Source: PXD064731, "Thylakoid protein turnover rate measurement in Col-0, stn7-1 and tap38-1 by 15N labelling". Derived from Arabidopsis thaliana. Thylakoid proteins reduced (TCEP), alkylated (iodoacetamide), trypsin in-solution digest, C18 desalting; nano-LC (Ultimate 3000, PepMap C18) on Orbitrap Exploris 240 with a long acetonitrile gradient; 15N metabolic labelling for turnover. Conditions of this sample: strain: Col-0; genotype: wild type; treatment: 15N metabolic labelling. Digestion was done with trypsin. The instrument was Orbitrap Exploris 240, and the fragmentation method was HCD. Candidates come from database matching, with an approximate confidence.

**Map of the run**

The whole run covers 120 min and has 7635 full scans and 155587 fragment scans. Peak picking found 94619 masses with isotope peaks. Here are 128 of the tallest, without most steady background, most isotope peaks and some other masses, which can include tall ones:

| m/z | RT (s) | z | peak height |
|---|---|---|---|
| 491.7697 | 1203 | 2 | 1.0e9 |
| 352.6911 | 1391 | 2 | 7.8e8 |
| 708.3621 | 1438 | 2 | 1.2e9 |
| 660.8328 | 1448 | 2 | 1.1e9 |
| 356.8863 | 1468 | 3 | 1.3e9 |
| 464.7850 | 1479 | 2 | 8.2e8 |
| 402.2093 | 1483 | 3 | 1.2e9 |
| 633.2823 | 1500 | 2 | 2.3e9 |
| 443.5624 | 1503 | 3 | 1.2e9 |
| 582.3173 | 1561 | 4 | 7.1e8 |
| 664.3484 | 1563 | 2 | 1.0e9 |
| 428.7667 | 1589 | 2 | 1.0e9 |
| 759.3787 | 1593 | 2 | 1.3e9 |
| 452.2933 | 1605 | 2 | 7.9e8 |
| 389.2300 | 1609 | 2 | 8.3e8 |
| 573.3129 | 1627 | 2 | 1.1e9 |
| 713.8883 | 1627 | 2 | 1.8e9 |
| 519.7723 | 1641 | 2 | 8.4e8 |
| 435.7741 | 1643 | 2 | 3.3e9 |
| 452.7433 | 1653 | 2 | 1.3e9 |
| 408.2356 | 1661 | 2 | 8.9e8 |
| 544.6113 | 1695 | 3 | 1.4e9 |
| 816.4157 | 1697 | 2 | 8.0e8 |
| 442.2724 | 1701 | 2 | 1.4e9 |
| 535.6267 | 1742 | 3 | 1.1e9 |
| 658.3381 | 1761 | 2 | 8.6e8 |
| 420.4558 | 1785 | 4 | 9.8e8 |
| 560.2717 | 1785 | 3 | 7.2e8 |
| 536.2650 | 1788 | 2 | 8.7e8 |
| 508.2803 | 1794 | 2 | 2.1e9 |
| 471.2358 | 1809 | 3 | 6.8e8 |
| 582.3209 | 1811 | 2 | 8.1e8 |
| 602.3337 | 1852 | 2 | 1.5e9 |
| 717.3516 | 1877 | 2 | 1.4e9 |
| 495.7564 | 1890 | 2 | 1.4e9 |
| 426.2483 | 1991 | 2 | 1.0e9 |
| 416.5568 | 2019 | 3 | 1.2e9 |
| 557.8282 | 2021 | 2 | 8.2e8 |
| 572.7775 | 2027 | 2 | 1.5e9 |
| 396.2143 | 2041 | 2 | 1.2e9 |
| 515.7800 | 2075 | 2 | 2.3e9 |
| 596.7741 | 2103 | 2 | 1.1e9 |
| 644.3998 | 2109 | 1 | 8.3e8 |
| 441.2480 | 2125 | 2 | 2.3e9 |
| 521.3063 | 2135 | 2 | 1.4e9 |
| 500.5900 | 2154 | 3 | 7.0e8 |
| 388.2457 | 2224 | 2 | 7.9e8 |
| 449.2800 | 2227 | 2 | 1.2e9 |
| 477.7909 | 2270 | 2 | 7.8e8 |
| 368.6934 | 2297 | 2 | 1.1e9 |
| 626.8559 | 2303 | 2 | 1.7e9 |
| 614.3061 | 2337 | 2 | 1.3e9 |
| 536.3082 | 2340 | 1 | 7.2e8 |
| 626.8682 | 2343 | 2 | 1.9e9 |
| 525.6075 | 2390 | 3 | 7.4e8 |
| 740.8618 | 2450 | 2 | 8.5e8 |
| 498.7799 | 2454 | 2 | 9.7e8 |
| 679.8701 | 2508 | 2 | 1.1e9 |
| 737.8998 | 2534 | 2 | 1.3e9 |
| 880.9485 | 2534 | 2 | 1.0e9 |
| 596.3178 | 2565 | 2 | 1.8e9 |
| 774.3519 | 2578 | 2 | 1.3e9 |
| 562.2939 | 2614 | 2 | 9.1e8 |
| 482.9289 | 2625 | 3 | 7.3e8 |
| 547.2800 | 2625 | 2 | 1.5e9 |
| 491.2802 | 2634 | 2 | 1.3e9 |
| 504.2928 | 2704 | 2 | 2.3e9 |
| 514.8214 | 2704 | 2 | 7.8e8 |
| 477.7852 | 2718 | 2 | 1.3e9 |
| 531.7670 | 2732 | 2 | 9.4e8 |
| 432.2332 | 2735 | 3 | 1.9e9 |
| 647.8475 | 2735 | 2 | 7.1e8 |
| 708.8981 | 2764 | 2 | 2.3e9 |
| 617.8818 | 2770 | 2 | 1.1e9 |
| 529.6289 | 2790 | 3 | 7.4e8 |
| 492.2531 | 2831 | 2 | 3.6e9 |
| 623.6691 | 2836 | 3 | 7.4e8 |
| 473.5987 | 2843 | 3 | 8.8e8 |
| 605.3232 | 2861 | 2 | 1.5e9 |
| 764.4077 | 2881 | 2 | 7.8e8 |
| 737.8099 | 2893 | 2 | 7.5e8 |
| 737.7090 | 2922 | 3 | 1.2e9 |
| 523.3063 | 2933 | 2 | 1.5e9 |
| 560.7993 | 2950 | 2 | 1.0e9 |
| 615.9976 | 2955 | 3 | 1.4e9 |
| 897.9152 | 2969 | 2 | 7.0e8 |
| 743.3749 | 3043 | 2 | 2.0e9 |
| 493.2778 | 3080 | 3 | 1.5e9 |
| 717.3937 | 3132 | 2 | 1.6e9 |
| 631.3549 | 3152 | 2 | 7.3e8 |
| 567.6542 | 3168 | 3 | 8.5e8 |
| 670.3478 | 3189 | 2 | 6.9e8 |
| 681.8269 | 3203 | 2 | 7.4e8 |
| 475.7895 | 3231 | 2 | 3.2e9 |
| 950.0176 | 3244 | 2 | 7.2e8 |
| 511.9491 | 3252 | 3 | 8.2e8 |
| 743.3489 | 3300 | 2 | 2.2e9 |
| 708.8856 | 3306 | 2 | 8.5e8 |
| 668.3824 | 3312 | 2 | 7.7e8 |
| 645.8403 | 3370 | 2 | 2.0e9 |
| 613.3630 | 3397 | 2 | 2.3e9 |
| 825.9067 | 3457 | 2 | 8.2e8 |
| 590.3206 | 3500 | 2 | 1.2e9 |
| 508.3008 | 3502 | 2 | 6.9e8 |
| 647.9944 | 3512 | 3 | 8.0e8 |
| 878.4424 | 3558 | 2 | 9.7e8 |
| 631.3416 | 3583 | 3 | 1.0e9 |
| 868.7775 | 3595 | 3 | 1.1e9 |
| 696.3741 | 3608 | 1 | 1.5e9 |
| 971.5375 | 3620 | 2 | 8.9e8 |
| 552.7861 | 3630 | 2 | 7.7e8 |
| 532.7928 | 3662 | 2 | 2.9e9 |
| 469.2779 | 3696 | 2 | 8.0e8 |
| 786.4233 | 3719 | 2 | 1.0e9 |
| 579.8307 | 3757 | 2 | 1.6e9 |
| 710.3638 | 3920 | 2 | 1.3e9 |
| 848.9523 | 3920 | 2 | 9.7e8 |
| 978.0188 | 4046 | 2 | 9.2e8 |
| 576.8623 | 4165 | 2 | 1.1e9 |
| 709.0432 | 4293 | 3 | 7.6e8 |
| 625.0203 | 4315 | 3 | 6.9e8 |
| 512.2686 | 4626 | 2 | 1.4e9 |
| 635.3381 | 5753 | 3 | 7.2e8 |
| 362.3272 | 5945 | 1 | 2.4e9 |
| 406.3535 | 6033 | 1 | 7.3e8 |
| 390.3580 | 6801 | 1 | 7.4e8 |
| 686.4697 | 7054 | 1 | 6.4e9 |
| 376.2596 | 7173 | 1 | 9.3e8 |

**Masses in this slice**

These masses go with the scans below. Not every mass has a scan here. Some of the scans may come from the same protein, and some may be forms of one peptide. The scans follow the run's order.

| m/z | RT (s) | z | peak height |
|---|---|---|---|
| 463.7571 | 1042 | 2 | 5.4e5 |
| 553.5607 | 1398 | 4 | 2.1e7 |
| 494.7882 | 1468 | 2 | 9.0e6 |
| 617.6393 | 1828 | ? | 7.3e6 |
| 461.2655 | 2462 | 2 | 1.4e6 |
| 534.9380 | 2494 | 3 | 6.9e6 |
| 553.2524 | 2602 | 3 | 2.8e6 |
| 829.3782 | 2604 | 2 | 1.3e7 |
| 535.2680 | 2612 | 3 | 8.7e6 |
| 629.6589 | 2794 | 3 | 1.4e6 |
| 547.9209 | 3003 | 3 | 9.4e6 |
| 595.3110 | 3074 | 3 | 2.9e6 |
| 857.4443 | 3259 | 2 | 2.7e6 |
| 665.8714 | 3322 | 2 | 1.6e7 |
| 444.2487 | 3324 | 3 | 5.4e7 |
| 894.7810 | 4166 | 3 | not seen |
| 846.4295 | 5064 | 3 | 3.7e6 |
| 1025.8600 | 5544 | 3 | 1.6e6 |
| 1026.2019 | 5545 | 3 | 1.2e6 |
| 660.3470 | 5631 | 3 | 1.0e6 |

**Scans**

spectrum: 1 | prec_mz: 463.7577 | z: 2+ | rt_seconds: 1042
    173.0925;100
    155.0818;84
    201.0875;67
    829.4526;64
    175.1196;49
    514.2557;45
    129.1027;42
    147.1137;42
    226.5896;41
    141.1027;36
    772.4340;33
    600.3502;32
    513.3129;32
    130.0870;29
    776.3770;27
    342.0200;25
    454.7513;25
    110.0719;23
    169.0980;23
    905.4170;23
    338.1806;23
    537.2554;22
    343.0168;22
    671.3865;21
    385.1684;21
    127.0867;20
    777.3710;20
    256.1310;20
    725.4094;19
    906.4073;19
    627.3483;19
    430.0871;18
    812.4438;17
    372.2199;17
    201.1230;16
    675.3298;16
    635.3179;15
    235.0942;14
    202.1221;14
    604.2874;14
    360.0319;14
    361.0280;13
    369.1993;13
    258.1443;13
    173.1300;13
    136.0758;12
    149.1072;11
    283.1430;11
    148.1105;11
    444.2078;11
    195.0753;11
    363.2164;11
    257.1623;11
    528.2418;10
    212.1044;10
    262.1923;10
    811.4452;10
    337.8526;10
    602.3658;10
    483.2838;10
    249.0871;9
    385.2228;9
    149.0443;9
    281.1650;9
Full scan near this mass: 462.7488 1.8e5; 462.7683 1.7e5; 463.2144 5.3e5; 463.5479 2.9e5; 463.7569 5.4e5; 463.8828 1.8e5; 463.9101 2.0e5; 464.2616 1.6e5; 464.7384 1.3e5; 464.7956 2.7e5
Possible identities:
1. PGTASPIQR | secure
Source protein: Probable plastid-lipid-associated protein 12, chloroplastic (PAP12, Q8LAP6)
Fragment assignments: 155.0818 b(2)+ | 829.4526 y(8)+ | 175.1196 y(1)+ | 772.4340 y(7)+ | 600.3502 y(5)+ | 513.3129 y(4)+ | 454.7513 p-H2O++ | 671.3865 y(6)+ | 127.0867 a(2)+ | 256.1310 b(3)+ | 257.1623 y(4)++ | 811.4452 y(8)-H2O+

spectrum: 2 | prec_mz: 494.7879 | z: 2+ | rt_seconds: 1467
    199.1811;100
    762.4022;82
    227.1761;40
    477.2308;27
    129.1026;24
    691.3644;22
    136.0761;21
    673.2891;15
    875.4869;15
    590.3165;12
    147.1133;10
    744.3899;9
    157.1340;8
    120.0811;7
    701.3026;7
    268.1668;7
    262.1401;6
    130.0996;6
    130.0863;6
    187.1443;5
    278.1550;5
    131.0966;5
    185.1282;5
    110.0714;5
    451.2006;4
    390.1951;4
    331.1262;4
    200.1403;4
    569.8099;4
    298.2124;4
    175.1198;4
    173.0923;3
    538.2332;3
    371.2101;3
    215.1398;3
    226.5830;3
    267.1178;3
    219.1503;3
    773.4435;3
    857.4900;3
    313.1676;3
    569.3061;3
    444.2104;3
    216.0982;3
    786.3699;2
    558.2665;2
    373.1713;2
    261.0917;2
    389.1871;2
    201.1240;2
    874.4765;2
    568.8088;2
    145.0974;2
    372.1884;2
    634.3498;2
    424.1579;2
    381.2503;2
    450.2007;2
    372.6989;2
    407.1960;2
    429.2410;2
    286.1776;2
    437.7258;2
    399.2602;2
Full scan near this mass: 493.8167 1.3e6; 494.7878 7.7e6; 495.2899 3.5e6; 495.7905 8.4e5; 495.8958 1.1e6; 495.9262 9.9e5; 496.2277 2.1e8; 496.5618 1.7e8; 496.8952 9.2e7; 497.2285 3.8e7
Possible identities:
1. LLATISQDK | secure
Source protein: Probable plastid-lipid-associated protein 12, chloroplastic (PAP12, Q8LAP6)
Fragment assignments: 199.1811 a(2)+ | 762.4022 y(7)+ | 227.1761 b(2)+ | 477.2308 y(4)+ | 129.1026 y(1)-H2O+ | 691.3644 y(6)+ | 875.4869 y(8)+ | 590.3165 y(5)+ | 147.1133 y(1)+ | 744.3899 y(7)-H2O+ | 157.1340 LA-CO internal | 268.1668 LAT-H2O internal | 262.1401 y(2)+ | 130.0863 y(1)-NH3+ | 187.1443 TI-CO internal | 185.1282 LA internal | 390.1951 y(3)+ | 331.1262 SQD internal | 298.2124 b(3)+ | 173.0923 AT internal | 215.1398 TI internal | 444.2104 ISQD internal | 216.0982 SQ internal | 373.1713 y(3)-NH3+ | 201.1240 IS internal | 145.0974 AT-CO internal | 372.1884 y(3)-H2O+ | 381.2503 b(4)-H2O+ | 372.6989 y(7)-H2O++ | 429.2410 y(8)-H2O++ | 286.1776 LAT internal | 399.2602 b(4)+

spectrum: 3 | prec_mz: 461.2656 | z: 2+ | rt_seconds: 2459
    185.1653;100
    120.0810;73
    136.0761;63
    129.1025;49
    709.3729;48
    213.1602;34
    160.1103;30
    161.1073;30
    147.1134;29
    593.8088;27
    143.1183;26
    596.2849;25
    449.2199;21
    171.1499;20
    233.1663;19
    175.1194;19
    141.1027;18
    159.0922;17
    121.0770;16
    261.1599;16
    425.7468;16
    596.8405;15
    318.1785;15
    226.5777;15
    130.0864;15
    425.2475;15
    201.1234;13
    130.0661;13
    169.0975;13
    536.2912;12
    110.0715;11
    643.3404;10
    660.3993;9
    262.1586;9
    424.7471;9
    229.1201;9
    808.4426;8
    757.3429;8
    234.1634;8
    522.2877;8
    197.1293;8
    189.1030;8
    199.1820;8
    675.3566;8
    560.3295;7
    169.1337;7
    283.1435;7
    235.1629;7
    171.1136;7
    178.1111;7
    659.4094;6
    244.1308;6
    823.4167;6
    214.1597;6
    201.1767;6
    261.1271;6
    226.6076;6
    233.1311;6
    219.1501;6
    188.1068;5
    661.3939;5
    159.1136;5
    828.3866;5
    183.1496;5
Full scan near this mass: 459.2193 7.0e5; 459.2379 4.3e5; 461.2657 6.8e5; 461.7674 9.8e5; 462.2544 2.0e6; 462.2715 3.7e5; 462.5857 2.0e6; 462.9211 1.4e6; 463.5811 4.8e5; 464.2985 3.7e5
Possible identities:
1. LVLFMGNK | secure
Source protein: AP-2 complex subunit alpha-2 (ALPHAC-AD, Q8LPK4) (or a close relative)
Fragment assignments: 185.1653 a(2)+ | 120.0810 Imm-F | 129.1025 y(1)-H2O+ | 709.3729 y(6)+ | 213.1602 b(2)+ | 147.1134 y(1)+ | 596.2849 y(5)+ | 449.2199 y(4)+ | 261.1599 y(2)+ | 318.1785 y(3)+ | 130.0864 y(1)-NH3+ | 808.4426 y(7)+ | 244.1308 y(2)-NH3+

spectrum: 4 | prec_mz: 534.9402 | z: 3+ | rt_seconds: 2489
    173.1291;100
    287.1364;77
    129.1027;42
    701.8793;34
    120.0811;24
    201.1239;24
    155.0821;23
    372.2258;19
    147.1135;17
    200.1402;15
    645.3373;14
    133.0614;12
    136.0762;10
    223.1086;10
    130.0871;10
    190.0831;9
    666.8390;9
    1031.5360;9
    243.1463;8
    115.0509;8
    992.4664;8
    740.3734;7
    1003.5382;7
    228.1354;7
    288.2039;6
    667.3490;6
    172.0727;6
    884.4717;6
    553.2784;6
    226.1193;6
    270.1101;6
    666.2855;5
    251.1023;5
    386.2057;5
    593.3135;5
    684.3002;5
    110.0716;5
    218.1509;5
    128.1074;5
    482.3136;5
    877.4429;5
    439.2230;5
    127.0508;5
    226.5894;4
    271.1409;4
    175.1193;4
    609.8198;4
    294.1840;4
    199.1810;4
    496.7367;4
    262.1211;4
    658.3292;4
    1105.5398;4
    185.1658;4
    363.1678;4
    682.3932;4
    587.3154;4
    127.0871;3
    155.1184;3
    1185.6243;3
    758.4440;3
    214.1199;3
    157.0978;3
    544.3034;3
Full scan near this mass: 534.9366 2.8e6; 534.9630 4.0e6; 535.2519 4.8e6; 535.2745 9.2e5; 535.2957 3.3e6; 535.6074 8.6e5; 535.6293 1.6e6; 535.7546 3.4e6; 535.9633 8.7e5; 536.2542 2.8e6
Possible identities:
1. GGGVNLIDHFNGQFK | secure
Source protein: hypothetical protein (AT9943_LOCUS12992, A0A7G2ES21)
Fragment assignments: 129.1027 y(1)-H2O+ | 120.0811 Imm-F | 147.1135 y(1)+ | 130.0871 y(1)-NH3+ | 666.8390 y(11)++ | 243.1463 a(4)+ | 115.0509 b(2)+ | 992.4664 y(8)+ | 740.3734 y(6)+ | 172.0727 b(3)+ | 553.2784 y(9)++ | 593.3135 y(5)+ | 110.0716 Imm-H | 877.4429 y(7)+ | 439.2230 y(7)++ | 271.1409 b(4)+ | 609.8198 y(10)++ | 294.1840 y(2)+ | 496.7367 y(8)++ | 658.3292 y(11)-NH3++ | 1105.5398 y(9)+ | 214.1199 GGV internal

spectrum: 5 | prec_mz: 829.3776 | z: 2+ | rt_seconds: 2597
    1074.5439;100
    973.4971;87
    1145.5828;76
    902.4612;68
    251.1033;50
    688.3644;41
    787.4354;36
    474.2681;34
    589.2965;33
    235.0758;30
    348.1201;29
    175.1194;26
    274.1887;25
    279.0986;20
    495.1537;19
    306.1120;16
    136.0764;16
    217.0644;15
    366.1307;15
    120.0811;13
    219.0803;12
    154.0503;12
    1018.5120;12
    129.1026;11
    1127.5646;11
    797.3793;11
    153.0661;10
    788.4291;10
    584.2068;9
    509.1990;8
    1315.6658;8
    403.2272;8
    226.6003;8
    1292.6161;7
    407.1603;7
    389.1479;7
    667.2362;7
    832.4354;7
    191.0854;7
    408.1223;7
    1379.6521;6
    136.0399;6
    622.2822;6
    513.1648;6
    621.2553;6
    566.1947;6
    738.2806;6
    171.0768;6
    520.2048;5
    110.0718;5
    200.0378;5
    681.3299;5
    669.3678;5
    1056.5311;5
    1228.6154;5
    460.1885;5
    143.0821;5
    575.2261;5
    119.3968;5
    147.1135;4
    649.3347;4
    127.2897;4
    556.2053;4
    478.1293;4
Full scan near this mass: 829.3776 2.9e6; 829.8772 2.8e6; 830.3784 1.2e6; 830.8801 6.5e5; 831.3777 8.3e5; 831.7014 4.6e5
Possible identities:
1. DYSM(ox)ATADVVDAEVR | secure
Source protein: ATP-dependent zinc metalloprotease FTSH 5, chloroplastic (FTSH5, Q9FH02)
Fragment assignments: 1074.5439 y(10)+ | 973.4971 y(9)+ | 1145.5828 y(11)+ | 902.4612 y(8)+ | 251.1033 a(2)+ | 688.3644 y(6)+ | 787.4354 y(7)+ | 474.2681 y(4)+ | 589.2965 y(5)+ | 235.0758 SM(ox) internal | 348.1201 b(3)-H2O+ | 175.1194 y(1)+ | 274.1887 y(2)+ | 279.0986 b(2)+ | 495.1537 b(4)-H2O+ | 306.1120 SM(ox)A internal | 136.0764 Imm-Y | 217.0644 SM(ox)-H2O internal | 366.1307 b(3)+ | 219.0803 M(ox)A internal | 1127.5646 y(11)-H2O+ | 797.3793 p-CH4SO++ | 584.2068 b(5)+ | 403.2272 y(3)+ | 1292.6161 y(12)+ | 407.1603 SM(ox)AT internal | 667.2362 b(6)-H2O+ | 191.0854 M(ox)A-CO internal | 1379.6521 y(13)+ | 513.1648 b(4)+ | 621.2553 b(6)-CH4SO+ | 566.1947 b(5)-H2O+ | 738.2806 b(7)-H2O+ | 520.2048 b(5)-CH4SO+ | 681.3299 y(13)-H2O++ | 1056.5311 y(10)-H2O+ | 1228.6154 y(12)-CH4SO+ | 556.2053 a(5)+

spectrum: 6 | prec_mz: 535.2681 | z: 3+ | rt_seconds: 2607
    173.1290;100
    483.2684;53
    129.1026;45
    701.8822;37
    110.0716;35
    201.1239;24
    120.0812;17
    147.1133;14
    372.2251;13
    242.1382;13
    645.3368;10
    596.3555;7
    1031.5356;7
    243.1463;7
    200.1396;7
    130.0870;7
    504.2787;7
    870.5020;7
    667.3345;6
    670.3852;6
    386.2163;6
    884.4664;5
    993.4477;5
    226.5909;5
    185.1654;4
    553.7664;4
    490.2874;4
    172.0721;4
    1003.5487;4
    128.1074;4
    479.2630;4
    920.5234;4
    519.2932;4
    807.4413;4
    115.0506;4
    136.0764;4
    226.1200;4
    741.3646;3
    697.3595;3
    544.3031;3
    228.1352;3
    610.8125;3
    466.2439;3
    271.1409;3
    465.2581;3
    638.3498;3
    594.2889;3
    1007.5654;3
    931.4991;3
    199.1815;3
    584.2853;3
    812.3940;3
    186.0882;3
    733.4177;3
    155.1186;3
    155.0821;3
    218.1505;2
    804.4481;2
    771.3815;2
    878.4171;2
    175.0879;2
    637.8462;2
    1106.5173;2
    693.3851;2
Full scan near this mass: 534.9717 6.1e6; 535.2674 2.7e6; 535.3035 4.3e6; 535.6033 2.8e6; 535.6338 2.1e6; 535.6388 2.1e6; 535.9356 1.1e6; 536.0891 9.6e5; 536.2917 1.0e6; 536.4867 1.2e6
Against scan 4, this peptide measures about 0.98 Da heavier. Shared peaks include scan 4's b(2)+, b(3)+, b(4)+ and y(1)+. Shifted by that mass, divided by the ion's charge: scan 4's y(5)+ to 594.2889, y(6)+ to 741.3646, y(7)+ to 878.4171, y(8)+ to 993.4477, y(9)++ to 553.7664.
Possible identities:
1. GGGVNLIDHFN(deam)GQFK | secure
Source protein: hypothetical protein (AT9943_LOCUS12992, A0A7G2ES21)
Fragment assignments: 129.1026 y(1)-H2O+ | 110.0716 Imm-H | 120.0812 Imm-F | 147.1133 y(1)+ | 243.1463 a(4)+ | 130.0870 y(1)-NH3+ | 667.3345 y(11)++ | 993.4477 y(8)+ | 553.7664 y(9)++ | 172.0721 b(3)+ | 479.2630 y(4)+ | 115.0506 b(2)+ | 741.3646 y(6)+ | 271.1409 b(4)+ | 594.2889 y(5)+ | 878.4171 y(7)+

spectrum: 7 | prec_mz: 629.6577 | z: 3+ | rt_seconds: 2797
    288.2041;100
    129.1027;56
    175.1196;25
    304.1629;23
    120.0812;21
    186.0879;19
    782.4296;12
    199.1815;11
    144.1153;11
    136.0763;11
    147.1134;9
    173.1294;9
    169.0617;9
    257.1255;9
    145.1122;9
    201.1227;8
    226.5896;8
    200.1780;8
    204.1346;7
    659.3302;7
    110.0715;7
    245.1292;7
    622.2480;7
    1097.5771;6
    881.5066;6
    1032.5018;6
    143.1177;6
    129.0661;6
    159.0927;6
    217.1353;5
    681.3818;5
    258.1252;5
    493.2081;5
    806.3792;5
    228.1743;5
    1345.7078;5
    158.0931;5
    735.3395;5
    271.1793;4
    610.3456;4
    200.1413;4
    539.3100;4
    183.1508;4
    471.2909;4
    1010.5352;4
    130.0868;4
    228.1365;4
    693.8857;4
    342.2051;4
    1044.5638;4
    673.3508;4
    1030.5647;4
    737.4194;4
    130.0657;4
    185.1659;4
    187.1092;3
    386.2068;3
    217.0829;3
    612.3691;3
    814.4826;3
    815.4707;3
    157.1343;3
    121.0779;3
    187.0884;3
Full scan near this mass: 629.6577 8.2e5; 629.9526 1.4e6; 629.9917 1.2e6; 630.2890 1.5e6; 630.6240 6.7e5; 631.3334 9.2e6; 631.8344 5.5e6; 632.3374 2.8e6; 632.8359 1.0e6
Possible identities:
1. GQAWVTFSEVTAAGHAVR | secure
Source protein: U2 small nuclear ribonucleoprotein B'' (U2B'', O22922)
Fragment assignments: 175.1196 y(1)+ | 120.0812 Imm-F | 186.0879 b(2)+ | 782.4296 y(8)+ | 169.0617 b(2)-NH3+ | 257.1255 b(3)+ | 110.0715 Imm-H | 1097.5771 y(11)+ | 881.5066 y(9)+ | 159.0927 Imm-W | 681.3818 y(7)+ | 158.0931 a(2)+ | 610.3456 y(6)+ | 539.3100 y(5)+ | 1010.5352 y(10)+ | 673.3508 y(13)++

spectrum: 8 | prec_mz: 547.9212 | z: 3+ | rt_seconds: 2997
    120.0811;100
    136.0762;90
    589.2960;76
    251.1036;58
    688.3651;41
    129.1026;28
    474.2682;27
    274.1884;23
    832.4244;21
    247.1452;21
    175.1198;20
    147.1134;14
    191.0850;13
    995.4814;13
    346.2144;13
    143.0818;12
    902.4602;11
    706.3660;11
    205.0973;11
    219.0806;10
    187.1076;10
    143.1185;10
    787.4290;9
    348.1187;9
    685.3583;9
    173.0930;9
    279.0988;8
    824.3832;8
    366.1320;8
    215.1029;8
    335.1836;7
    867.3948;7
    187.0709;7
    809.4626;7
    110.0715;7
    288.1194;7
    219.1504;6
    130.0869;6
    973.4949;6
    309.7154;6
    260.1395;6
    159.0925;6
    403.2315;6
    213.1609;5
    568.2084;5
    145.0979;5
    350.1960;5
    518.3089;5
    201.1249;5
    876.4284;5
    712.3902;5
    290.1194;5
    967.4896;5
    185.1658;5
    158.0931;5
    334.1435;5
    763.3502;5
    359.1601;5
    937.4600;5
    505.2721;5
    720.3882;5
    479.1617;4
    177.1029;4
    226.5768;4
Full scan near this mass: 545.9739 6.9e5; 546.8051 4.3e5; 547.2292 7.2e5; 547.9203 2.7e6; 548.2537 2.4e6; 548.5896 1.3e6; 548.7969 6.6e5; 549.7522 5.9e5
Compared with scan 5, this peptide measures about 16.00 Da lighter. The peaks in common include scan 5's y(2)+, y(3)+, y(4)+, y(5)+, y(6)+, y(7)+, y(8)+ and y(9)+. Moved by the same mass: that scan's b(5)+ to 568.2084.
Possible identities:
1. DYSMATADVVDAEVR | secure
Source protein: ATP-dependent zinc metalloprotease FTSH 5, chloroplastic (FTSH5, Q9FH02)
Fragment assignments: 136.0762 Imm-Y | 589.2960 y(5)+ | 251.1036 a(2)+ | 688.3651 y(6)+ | 474.2682 y(4)+ | 274.1884 y(2)+ | 175.1198 y(1)+ | 191.0850 SM-CO internal | 902.4602 y(8)+ | 219.0806 SM internal | 187.1076 DV-CO internal | 787.4290 y(7)+ | 348.1187 b(3)-H2O+ | 173.0930 AT internal | 279.0988 b(2)+ | 366.1320 b(3)+ | 215.1029 DV internal | 187.0709 AD internal | 288.1194 TAD internal | 973.4949 y(9)+ | 403.2315 y(3)+ | 568.2084 b(5)+ | 145.0979 AT-CO internal | 290.1194 SMA internal | 158.0931 y(1)-NH3+ | 359.1601 ATAD internal | 479.1617 b(4)-H2O+

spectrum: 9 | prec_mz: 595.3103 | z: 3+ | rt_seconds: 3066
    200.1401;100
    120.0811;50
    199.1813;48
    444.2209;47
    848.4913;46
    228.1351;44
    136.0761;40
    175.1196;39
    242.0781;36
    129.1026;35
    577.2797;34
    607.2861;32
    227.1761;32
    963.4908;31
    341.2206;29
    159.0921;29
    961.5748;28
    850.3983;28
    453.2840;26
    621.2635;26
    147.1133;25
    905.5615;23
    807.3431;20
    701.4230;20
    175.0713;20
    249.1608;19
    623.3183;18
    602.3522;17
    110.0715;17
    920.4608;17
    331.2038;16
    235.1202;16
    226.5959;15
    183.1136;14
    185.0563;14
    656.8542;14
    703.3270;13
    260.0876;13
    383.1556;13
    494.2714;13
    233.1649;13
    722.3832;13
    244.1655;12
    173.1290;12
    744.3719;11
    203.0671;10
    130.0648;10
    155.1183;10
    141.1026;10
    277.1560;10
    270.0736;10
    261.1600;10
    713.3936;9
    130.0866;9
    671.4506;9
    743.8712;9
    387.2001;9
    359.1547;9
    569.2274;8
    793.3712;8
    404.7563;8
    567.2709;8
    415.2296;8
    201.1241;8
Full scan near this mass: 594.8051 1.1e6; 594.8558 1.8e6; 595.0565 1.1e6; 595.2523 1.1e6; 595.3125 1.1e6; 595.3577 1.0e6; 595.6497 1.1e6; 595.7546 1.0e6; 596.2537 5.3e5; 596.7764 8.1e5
Possible identities:
1. DSGVLYEDPHIQIGIK | secure
Source protein: AP-2 complex subunit alpha-2 (ALPHAC-AD, Q8LPK4) (or a close relative)
Fragment assignments: 136.0761 Imm-Y | 242.0781 b(3)-H2O+ | 129.1026 y(1)-H2O+ | 453.2840 y(8)++ | 147.1133 y(1)+ | 905.5615 y(8)+ | 175.0713 a(2)+ | 110.0715 Imm-H | 185.0563 b(2)-H2O+ | 656.8542 y(11)++ | 260.0876 b(3)+ | 203.0671 b(2)+ | 713.3936 y(12)++ | 130.0866 y(1)-NH3+ | 671.4506 y(6)+ | 359.1547 b(4)+ | 404.7563 y(7)++

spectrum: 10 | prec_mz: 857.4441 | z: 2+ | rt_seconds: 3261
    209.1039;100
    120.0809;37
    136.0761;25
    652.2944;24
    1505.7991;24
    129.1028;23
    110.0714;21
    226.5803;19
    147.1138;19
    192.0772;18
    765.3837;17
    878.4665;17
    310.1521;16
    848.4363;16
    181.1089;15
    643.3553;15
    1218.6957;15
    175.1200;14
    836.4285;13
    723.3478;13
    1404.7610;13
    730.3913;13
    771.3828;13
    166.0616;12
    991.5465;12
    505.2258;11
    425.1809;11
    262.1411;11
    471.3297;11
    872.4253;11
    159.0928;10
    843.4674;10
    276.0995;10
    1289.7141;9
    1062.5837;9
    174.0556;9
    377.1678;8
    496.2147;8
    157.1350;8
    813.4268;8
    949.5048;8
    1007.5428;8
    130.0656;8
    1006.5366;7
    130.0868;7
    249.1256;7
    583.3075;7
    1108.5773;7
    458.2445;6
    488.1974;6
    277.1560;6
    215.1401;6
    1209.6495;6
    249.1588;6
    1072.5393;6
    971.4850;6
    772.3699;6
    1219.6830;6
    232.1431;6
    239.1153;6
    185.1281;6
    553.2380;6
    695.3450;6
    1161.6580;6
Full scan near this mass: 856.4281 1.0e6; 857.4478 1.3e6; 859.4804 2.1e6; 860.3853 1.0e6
Possible identities:
1. AHTDAGGIILLFQDDK | probable
2. AHTDAGGLILLFQDDK | outside chance
Source protein: 1-aminocyclopropane-1-carboxylate oxidase 2 (ACO2, Q41931) (or a close relative)
Fragment assignments (best match): 209.1039 b(2)+ | 120.0809 Imm-F | 652.2944 y(5)+ | 1505.7991 y(14)+ | 129.1028 y(1)-H2O+ | 110.0714 Imm-H | 147.1138 y(1)+ | 765.3837 y(6)+ | 878.4665 y(7)+ | 310.1521 b(3)+ | 848.4363 p-H2O++ | 181.1089 a(2)+ | 1218.6957 y(11)+ | 836.4285 b(9)+ | 723.3478 b(8)+ | 1404.7610 y(13)+ | 991.5465 y(8)+ | 505.2258 y(4)+ | 425.1809 b(4)+ | 262.1411 y(2)+ | 1289.7141 y(12)+ | 1062.5837 b(11)+ | 377.1678 y(3)+ | 496.2147 b(5)+ | 813.4268 y(15)-NH3++ | 949.5048 b(10)+ | 130.0868 y(1)-NH3+ | 488.1974 y(4)-NH3+ | 1209.6495 b(12)+ | 239.1153 HT internal | 553.2380 b(6)+ | 695.3450 a(8)+ | 1161.6580 y(10)+

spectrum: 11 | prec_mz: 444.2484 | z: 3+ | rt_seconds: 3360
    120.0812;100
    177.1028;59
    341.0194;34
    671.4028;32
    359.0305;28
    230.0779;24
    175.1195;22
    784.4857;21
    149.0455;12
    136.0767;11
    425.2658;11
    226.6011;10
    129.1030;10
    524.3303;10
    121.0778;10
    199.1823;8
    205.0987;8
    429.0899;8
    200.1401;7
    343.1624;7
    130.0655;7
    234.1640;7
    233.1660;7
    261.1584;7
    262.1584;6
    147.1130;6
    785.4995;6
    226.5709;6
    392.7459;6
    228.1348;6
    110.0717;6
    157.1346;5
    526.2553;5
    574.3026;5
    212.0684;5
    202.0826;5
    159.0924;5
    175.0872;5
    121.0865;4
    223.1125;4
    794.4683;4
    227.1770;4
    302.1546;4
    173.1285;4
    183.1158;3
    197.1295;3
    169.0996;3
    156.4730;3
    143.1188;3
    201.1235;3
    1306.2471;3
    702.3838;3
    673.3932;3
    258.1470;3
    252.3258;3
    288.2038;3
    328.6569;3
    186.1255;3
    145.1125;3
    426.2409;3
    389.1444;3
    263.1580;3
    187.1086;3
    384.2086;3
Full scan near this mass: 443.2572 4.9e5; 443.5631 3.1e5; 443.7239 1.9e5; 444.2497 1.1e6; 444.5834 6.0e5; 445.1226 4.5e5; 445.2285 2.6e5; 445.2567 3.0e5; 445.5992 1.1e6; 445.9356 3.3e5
Possible identities:
1. GFDNIIFVHIR | secure
Source protein: Probable plastid-lipid-associated protein 12, chloroplastic (PAP12, Q8LAP6)
Fragment assignments: 120.0812 Imm-F | 177.1028 a(2)+ | 671.4028 y(5)+ | 230.0779 DN internal | 175.1195 y(1)+ | 784.4857 y(6)+ | 425.2658 y(3)+ | 524.3303 y(4)+ | 199.1823 II-CO internal | 205.0987 b(2)+ | 200.1401 NI-CO internal | 343.1624 DNI internal | 233.1660 IF-CO internal | 261.1584 IF internal | 392.7459 y(6)++ | 228.1348 NI internal | 110.0717 Imm-H | 202.0826 DN-CO internal | 121.0865 Imm-F M+1 | 227.1770 II internal | 288.2038 y(2)+

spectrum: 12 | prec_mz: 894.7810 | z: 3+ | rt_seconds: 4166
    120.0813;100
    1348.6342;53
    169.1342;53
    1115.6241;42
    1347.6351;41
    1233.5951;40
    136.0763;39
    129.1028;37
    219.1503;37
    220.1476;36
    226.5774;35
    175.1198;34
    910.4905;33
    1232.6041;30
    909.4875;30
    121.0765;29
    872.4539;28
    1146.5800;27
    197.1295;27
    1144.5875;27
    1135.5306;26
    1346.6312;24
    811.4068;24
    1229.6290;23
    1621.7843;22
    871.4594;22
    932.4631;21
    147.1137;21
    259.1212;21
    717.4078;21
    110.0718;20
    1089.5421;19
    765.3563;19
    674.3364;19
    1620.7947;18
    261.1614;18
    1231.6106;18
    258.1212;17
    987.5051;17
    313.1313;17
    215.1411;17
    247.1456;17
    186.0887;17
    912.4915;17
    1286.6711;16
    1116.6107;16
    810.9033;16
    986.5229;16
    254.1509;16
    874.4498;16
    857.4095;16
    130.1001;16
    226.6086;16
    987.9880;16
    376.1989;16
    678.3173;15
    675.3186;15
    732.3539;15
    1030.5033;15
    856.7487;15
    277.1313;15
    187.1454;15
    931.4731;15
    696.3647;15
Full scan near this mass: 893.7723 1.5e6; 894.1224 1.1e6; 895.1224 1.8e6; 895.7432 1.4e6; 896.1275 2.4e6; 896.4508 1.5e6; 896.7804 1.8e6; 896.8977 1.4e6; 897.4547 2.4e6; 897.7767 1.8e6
Possible identities:
1. EPRFAAM(ox)KNASAVTELNPTAAVETF with an M+1 precursor | outside chance
2. EPRFAAM(ox)KNASAVTELN(deam)PTAAVETF | outside chance
3. EPRFAAM(ox)KN(deam)ASAVTELNPTAAVETF | outside chance
Source protein: 1-aminocyclopropane-1-carboxylate oxidase 2 (ACO2, Q41931), if the peptide is right
Fragment assignments (best match): 120.0813 Imm-F | 1621.7843 y(16)+ M+1 | 1620.7947 y(16)+

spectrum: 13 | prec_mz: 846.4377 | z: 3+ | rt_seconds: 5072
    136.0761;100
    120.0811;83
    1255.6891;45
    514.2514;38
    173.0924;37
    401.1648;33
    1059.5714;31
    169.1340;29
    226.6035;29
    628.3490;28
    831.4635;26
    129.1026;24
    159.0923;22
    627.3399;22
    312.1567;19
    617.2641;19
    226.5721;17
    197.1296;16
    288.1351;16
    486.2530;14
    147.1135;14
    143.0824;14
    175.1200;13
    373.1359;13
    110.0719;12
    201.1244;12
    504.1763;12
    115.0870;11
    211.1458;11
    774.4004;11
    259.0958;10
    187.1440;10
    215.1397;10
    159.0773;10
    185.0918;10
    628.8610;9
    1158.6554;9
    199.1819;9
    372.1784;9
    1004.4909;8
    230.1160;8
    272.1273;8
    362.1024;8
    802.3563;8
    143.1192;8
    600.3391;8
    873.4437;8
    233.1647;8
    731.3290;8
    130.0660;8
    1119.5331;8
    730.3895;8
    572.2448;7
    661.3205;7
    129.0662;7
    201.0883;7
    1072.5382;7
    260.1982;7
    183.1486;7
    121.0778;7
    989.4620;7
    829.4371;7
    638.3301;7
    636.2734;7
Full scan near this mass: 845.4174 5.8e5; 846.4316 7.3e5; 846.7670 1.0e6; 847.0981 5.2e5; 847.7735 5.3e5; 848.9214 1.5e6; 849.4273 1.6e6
Possible identities:
1. MDDAAIIGGAFGYPVDITNNIELK | probable
Source protein: Probable plastid-lipid-associated protein 12, chloroplastic (PAP12, Q8LAP6)
Fragment assignments: 136.0761 Imm-Y | 120.0811 Imm-F | 1255.6891 y(11)+ | 1059.5714 y(9)+ | 628.3490 y(11)++ | 831.4635 y(7)+ | 129.1026 y(1)-H2O+ | 312.1567 PVD internal | 617.2641 b(6)+ | 147.1135 y(1)+ | 373.1359 DDAA internal | 504.1763 b(5)+ | 1158.6554 y(10)+ | 362.1024 b(3)+ | 1119.5331 b(12)+ | 260.1982 y(2)+

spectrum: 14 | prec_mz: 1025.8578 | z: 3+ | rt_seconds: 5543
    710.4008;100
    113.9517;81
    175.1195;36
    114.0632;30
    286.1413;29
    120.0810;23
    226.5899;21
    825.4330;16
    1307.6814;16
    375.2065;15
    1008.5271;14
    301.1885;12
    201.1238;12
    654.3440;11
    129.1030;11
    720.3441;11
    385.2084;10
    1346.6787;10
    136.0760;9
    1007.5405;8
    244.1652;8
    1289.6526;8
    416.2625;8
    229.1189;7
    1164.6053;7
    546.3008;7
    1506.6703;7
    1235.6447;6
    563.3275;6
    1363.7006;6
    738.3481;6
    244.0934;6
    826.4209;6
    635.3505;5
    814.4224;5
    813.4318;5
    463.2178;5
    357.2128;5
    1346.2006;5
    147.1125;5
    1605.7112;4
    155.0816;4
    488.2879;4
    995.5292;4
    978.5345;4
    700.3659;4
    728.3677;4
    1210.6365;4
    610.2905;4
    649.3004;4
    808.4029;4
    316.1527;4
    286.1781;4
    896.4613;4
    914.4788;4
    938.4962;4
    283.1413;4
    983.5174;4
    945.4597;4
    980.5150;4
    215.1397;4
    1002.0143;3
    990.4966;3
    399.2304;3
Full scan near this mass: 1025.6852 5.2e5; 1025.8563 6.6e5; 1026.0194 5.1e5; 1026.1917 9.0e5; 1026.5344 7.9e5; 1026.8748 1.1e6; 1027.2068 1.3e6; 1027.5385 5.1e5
Possible identities:
1. DLGVLTSSTSLLVALVSNNHEAYSSC(cam)LPK | probable
Source protein: AP-2 complex subunit alpha-2 (ALPHAC-AD, Q8LPK4) (or a close relative)
Fragment assignments: 286.1413 b(3)+ | 201.1238 a(2)+ | 129.1030 y(1)-H2O+ | 385.2084 b(4)+ | 136.0760 Imm-Y | 244.1652 y(2)+ | 1289.6526 y(24)++ | 229.1189 b(2)+ | 1506.6703 y(13)+ | 463.2178 y(8)++ | 357.2128 a(4)+ | 1346.2006 y(25)++ | 147.1125 y(1)+ | 1605.7112 y(14)+

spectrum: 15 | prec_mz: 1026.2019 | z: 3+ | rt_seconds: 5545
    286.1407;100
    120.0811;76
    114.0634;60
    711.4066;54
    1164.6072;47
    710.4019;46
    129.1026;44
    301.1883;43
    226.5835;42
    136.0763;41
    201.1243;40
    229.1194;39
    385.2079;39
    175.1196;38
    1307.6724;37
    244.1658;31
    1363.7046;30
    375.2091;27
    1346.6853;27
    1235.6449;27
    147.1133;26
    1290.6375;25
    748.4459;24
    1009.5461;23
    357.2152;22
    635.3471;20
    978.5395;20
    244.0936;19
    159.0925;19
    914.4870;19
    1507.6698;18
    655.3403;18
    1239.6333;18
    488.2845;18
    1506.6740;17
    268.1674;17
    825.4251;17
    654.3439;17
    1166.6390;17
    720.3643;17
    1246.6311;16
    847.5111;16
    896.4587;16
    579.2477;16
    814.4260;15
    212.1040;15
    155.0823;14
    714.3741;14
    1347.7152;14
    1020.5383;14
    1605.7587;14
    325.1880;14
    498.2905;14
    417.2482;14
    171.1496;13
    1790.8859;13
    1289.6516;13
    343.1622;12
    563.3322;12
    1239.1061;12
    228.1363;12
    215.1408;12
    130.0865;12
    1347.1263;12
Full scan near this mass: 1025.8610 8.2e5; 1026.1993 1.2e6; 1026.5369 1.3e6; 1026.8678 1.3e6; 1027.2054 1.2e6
Possible identities:
1. DLGVLTSSTSLLVALVSNNHEAYSSC(cam)LPK with an M+1 precursor | probable
Source protein: AP-2 complex subunit alpha-2 (ALPHAC-AD, Q8LPK4) (or a close relative)
Fragment assignments: 286.1407 b(3)+ | 129.1026 y(1)-H2O+ | 136.0763 Imm-Y | 201.1243 a(2)+ | 229.1194 b(2)+ | 385.2079 b(4)+ | 244.1658 y(2)+ | 147.1133 y(1)+ | 357.2152 a(4)+ | 1507.6698 y(13)+ M+1 | 1506.6740 y(13)+ | 1605.7587 y(14)+ | 498.2905 b(5)+ | 1289.6516 y(24)++ | 1239.1061 y(23)++ | 130.0865 y(1)-NH3+

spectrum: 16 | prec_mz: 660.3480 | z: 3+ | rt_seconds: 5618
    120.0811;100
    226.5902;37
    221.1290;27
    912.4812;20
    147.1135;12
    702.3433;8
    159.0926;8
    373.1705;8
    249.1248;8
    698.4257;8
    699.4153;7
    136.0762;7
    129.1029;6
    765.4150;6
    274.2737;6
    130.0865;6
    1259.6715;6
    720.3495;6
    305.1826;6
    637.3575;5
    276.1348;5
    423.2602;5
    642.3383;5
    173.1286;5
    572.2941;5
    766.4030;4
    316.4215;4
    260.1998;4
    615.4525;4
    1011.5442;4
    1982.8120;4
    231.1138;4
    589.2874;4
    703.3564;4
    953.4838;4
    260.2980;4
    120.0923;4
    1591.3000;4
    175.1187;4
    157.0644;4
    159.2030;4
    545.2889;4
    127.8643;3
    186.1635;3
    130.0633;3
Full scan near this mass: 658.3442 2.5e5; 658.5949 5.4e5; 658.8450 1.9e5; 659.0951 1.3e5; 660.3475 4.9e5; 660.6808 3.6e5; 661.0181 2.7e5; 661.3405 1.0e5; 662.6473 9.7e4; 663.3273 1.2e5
Possible identities:
1. TFTGVDVFTVFQDVYLK | secure
Source protein: Probable plastid-lipid-associated protein 12, chloroplastic (PAP12, Q8LAP6)
Fragment assignments: 120.0811 Imm-F | 221.1290 a(2)+ | 912.4812 y(7)+ | 147.1135 y(1)+ | 702.3433 b(7)-H2O+ | 373.1705 TGVD internal | 249.1248 b(2)+ | 136.0762 Imm-Y | 129.1029 y(1)-H2O+ | 765.4150 y(6)+ | 130.0865 y(1)-NH3+ | 1259.6715 y(10)+ | 720.3495 b(7)+ | 637.3575 y(5)+ | 276.1348 FQ internal | 423.2602 y(3)+ | 260.1998 y(2)+ | 1011.5442 y(8)+ | 231.1138 b(2)-H2O+

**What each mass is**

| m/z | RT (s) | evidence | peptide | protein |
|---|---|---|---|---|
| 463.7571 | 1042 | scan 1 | PGTASPIQR | PAP12 |
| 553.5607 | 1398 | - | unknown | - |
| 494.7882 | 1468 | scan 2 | LLATISQDK | PAP12 |
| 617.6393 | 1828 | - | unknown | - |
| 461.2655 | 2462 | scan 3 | LVLFMGNK | ALPHAC-AD (or a close relative) |
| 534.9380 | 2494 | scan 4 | GGGVNLIDHFNGQFK | hypothetical protein (A0A7G2ES21) |
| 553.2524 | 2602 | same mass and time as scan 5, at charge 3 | DYSM(ox)ATADVVDAEVR | FTSH5 |
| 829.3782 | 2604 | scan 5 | DYSM(ox)ATADVVDAEVR | FTSH5 |
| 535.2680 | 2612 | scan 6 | GGGVNLIDHFN(deam)GQFK | hypothetical protein (A0A7G2ES21) |
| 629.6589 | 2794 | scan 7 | GQAWVTFSEVTAAGHAVR | U2B'' |
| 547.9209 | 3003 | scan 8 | DYSMATADVVDAEVR | FTSH5 |
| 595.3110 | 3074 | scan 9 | DSGVLYEDPHIQIGIK | ALPHAC-AD (or a close relative) |
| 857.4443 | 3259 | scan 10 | AHTDAGGIILLFQDDK | ACO2 (or a close relative) |
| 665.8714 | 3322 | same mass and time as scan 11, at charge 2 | GFDNIIFVHIR | PAP12 |
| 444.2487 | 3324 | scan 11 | GFDNIIFVHIR | PAP12 |
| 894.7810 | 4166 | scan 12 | EPRFAAM(ox)KNASAVTELNPTAAVETF with an M+1 precursor (only a guess) | ACO2, if the peptide is right |
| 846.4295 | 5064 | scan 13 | MDDAAIIGGAFGYPVDITNNIELK | PAP12 |
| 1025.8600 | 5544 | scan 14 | DLGVLTSSTSLLVALVSNNHEAYSSC(cam)LPK | ALPHAC-AD (or a close relative) |
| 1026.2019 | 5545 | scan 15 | DLGVLTSSTSLLVALVSNNHEAYSSC(cam)LPK with an M+1 precursor | ALPHAC-AD (or a close relative) |
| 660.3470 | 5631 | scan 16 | TFTGVDVFTVFQDVYLK | PAP12 |

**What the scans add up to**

- Scans 1, 2, 11, 13 and 16: 5 peptides of Probable plastid-lipid-associated protein 12, chloroplastic (PAP12, Q8LAP6). These scans cover residues 134-159, 262-270, 361-384 and 397-407 of its 409 residues.
- Scans 3, 9, 14 and 15: 3 peptides of AP-2 complex subunit alpha-2 (ALPHAC-AD, Q8LPK4). These scans cover residues 194-222, 747-762 and 772-779 of its 1013 residues. Each could also come from a close relative.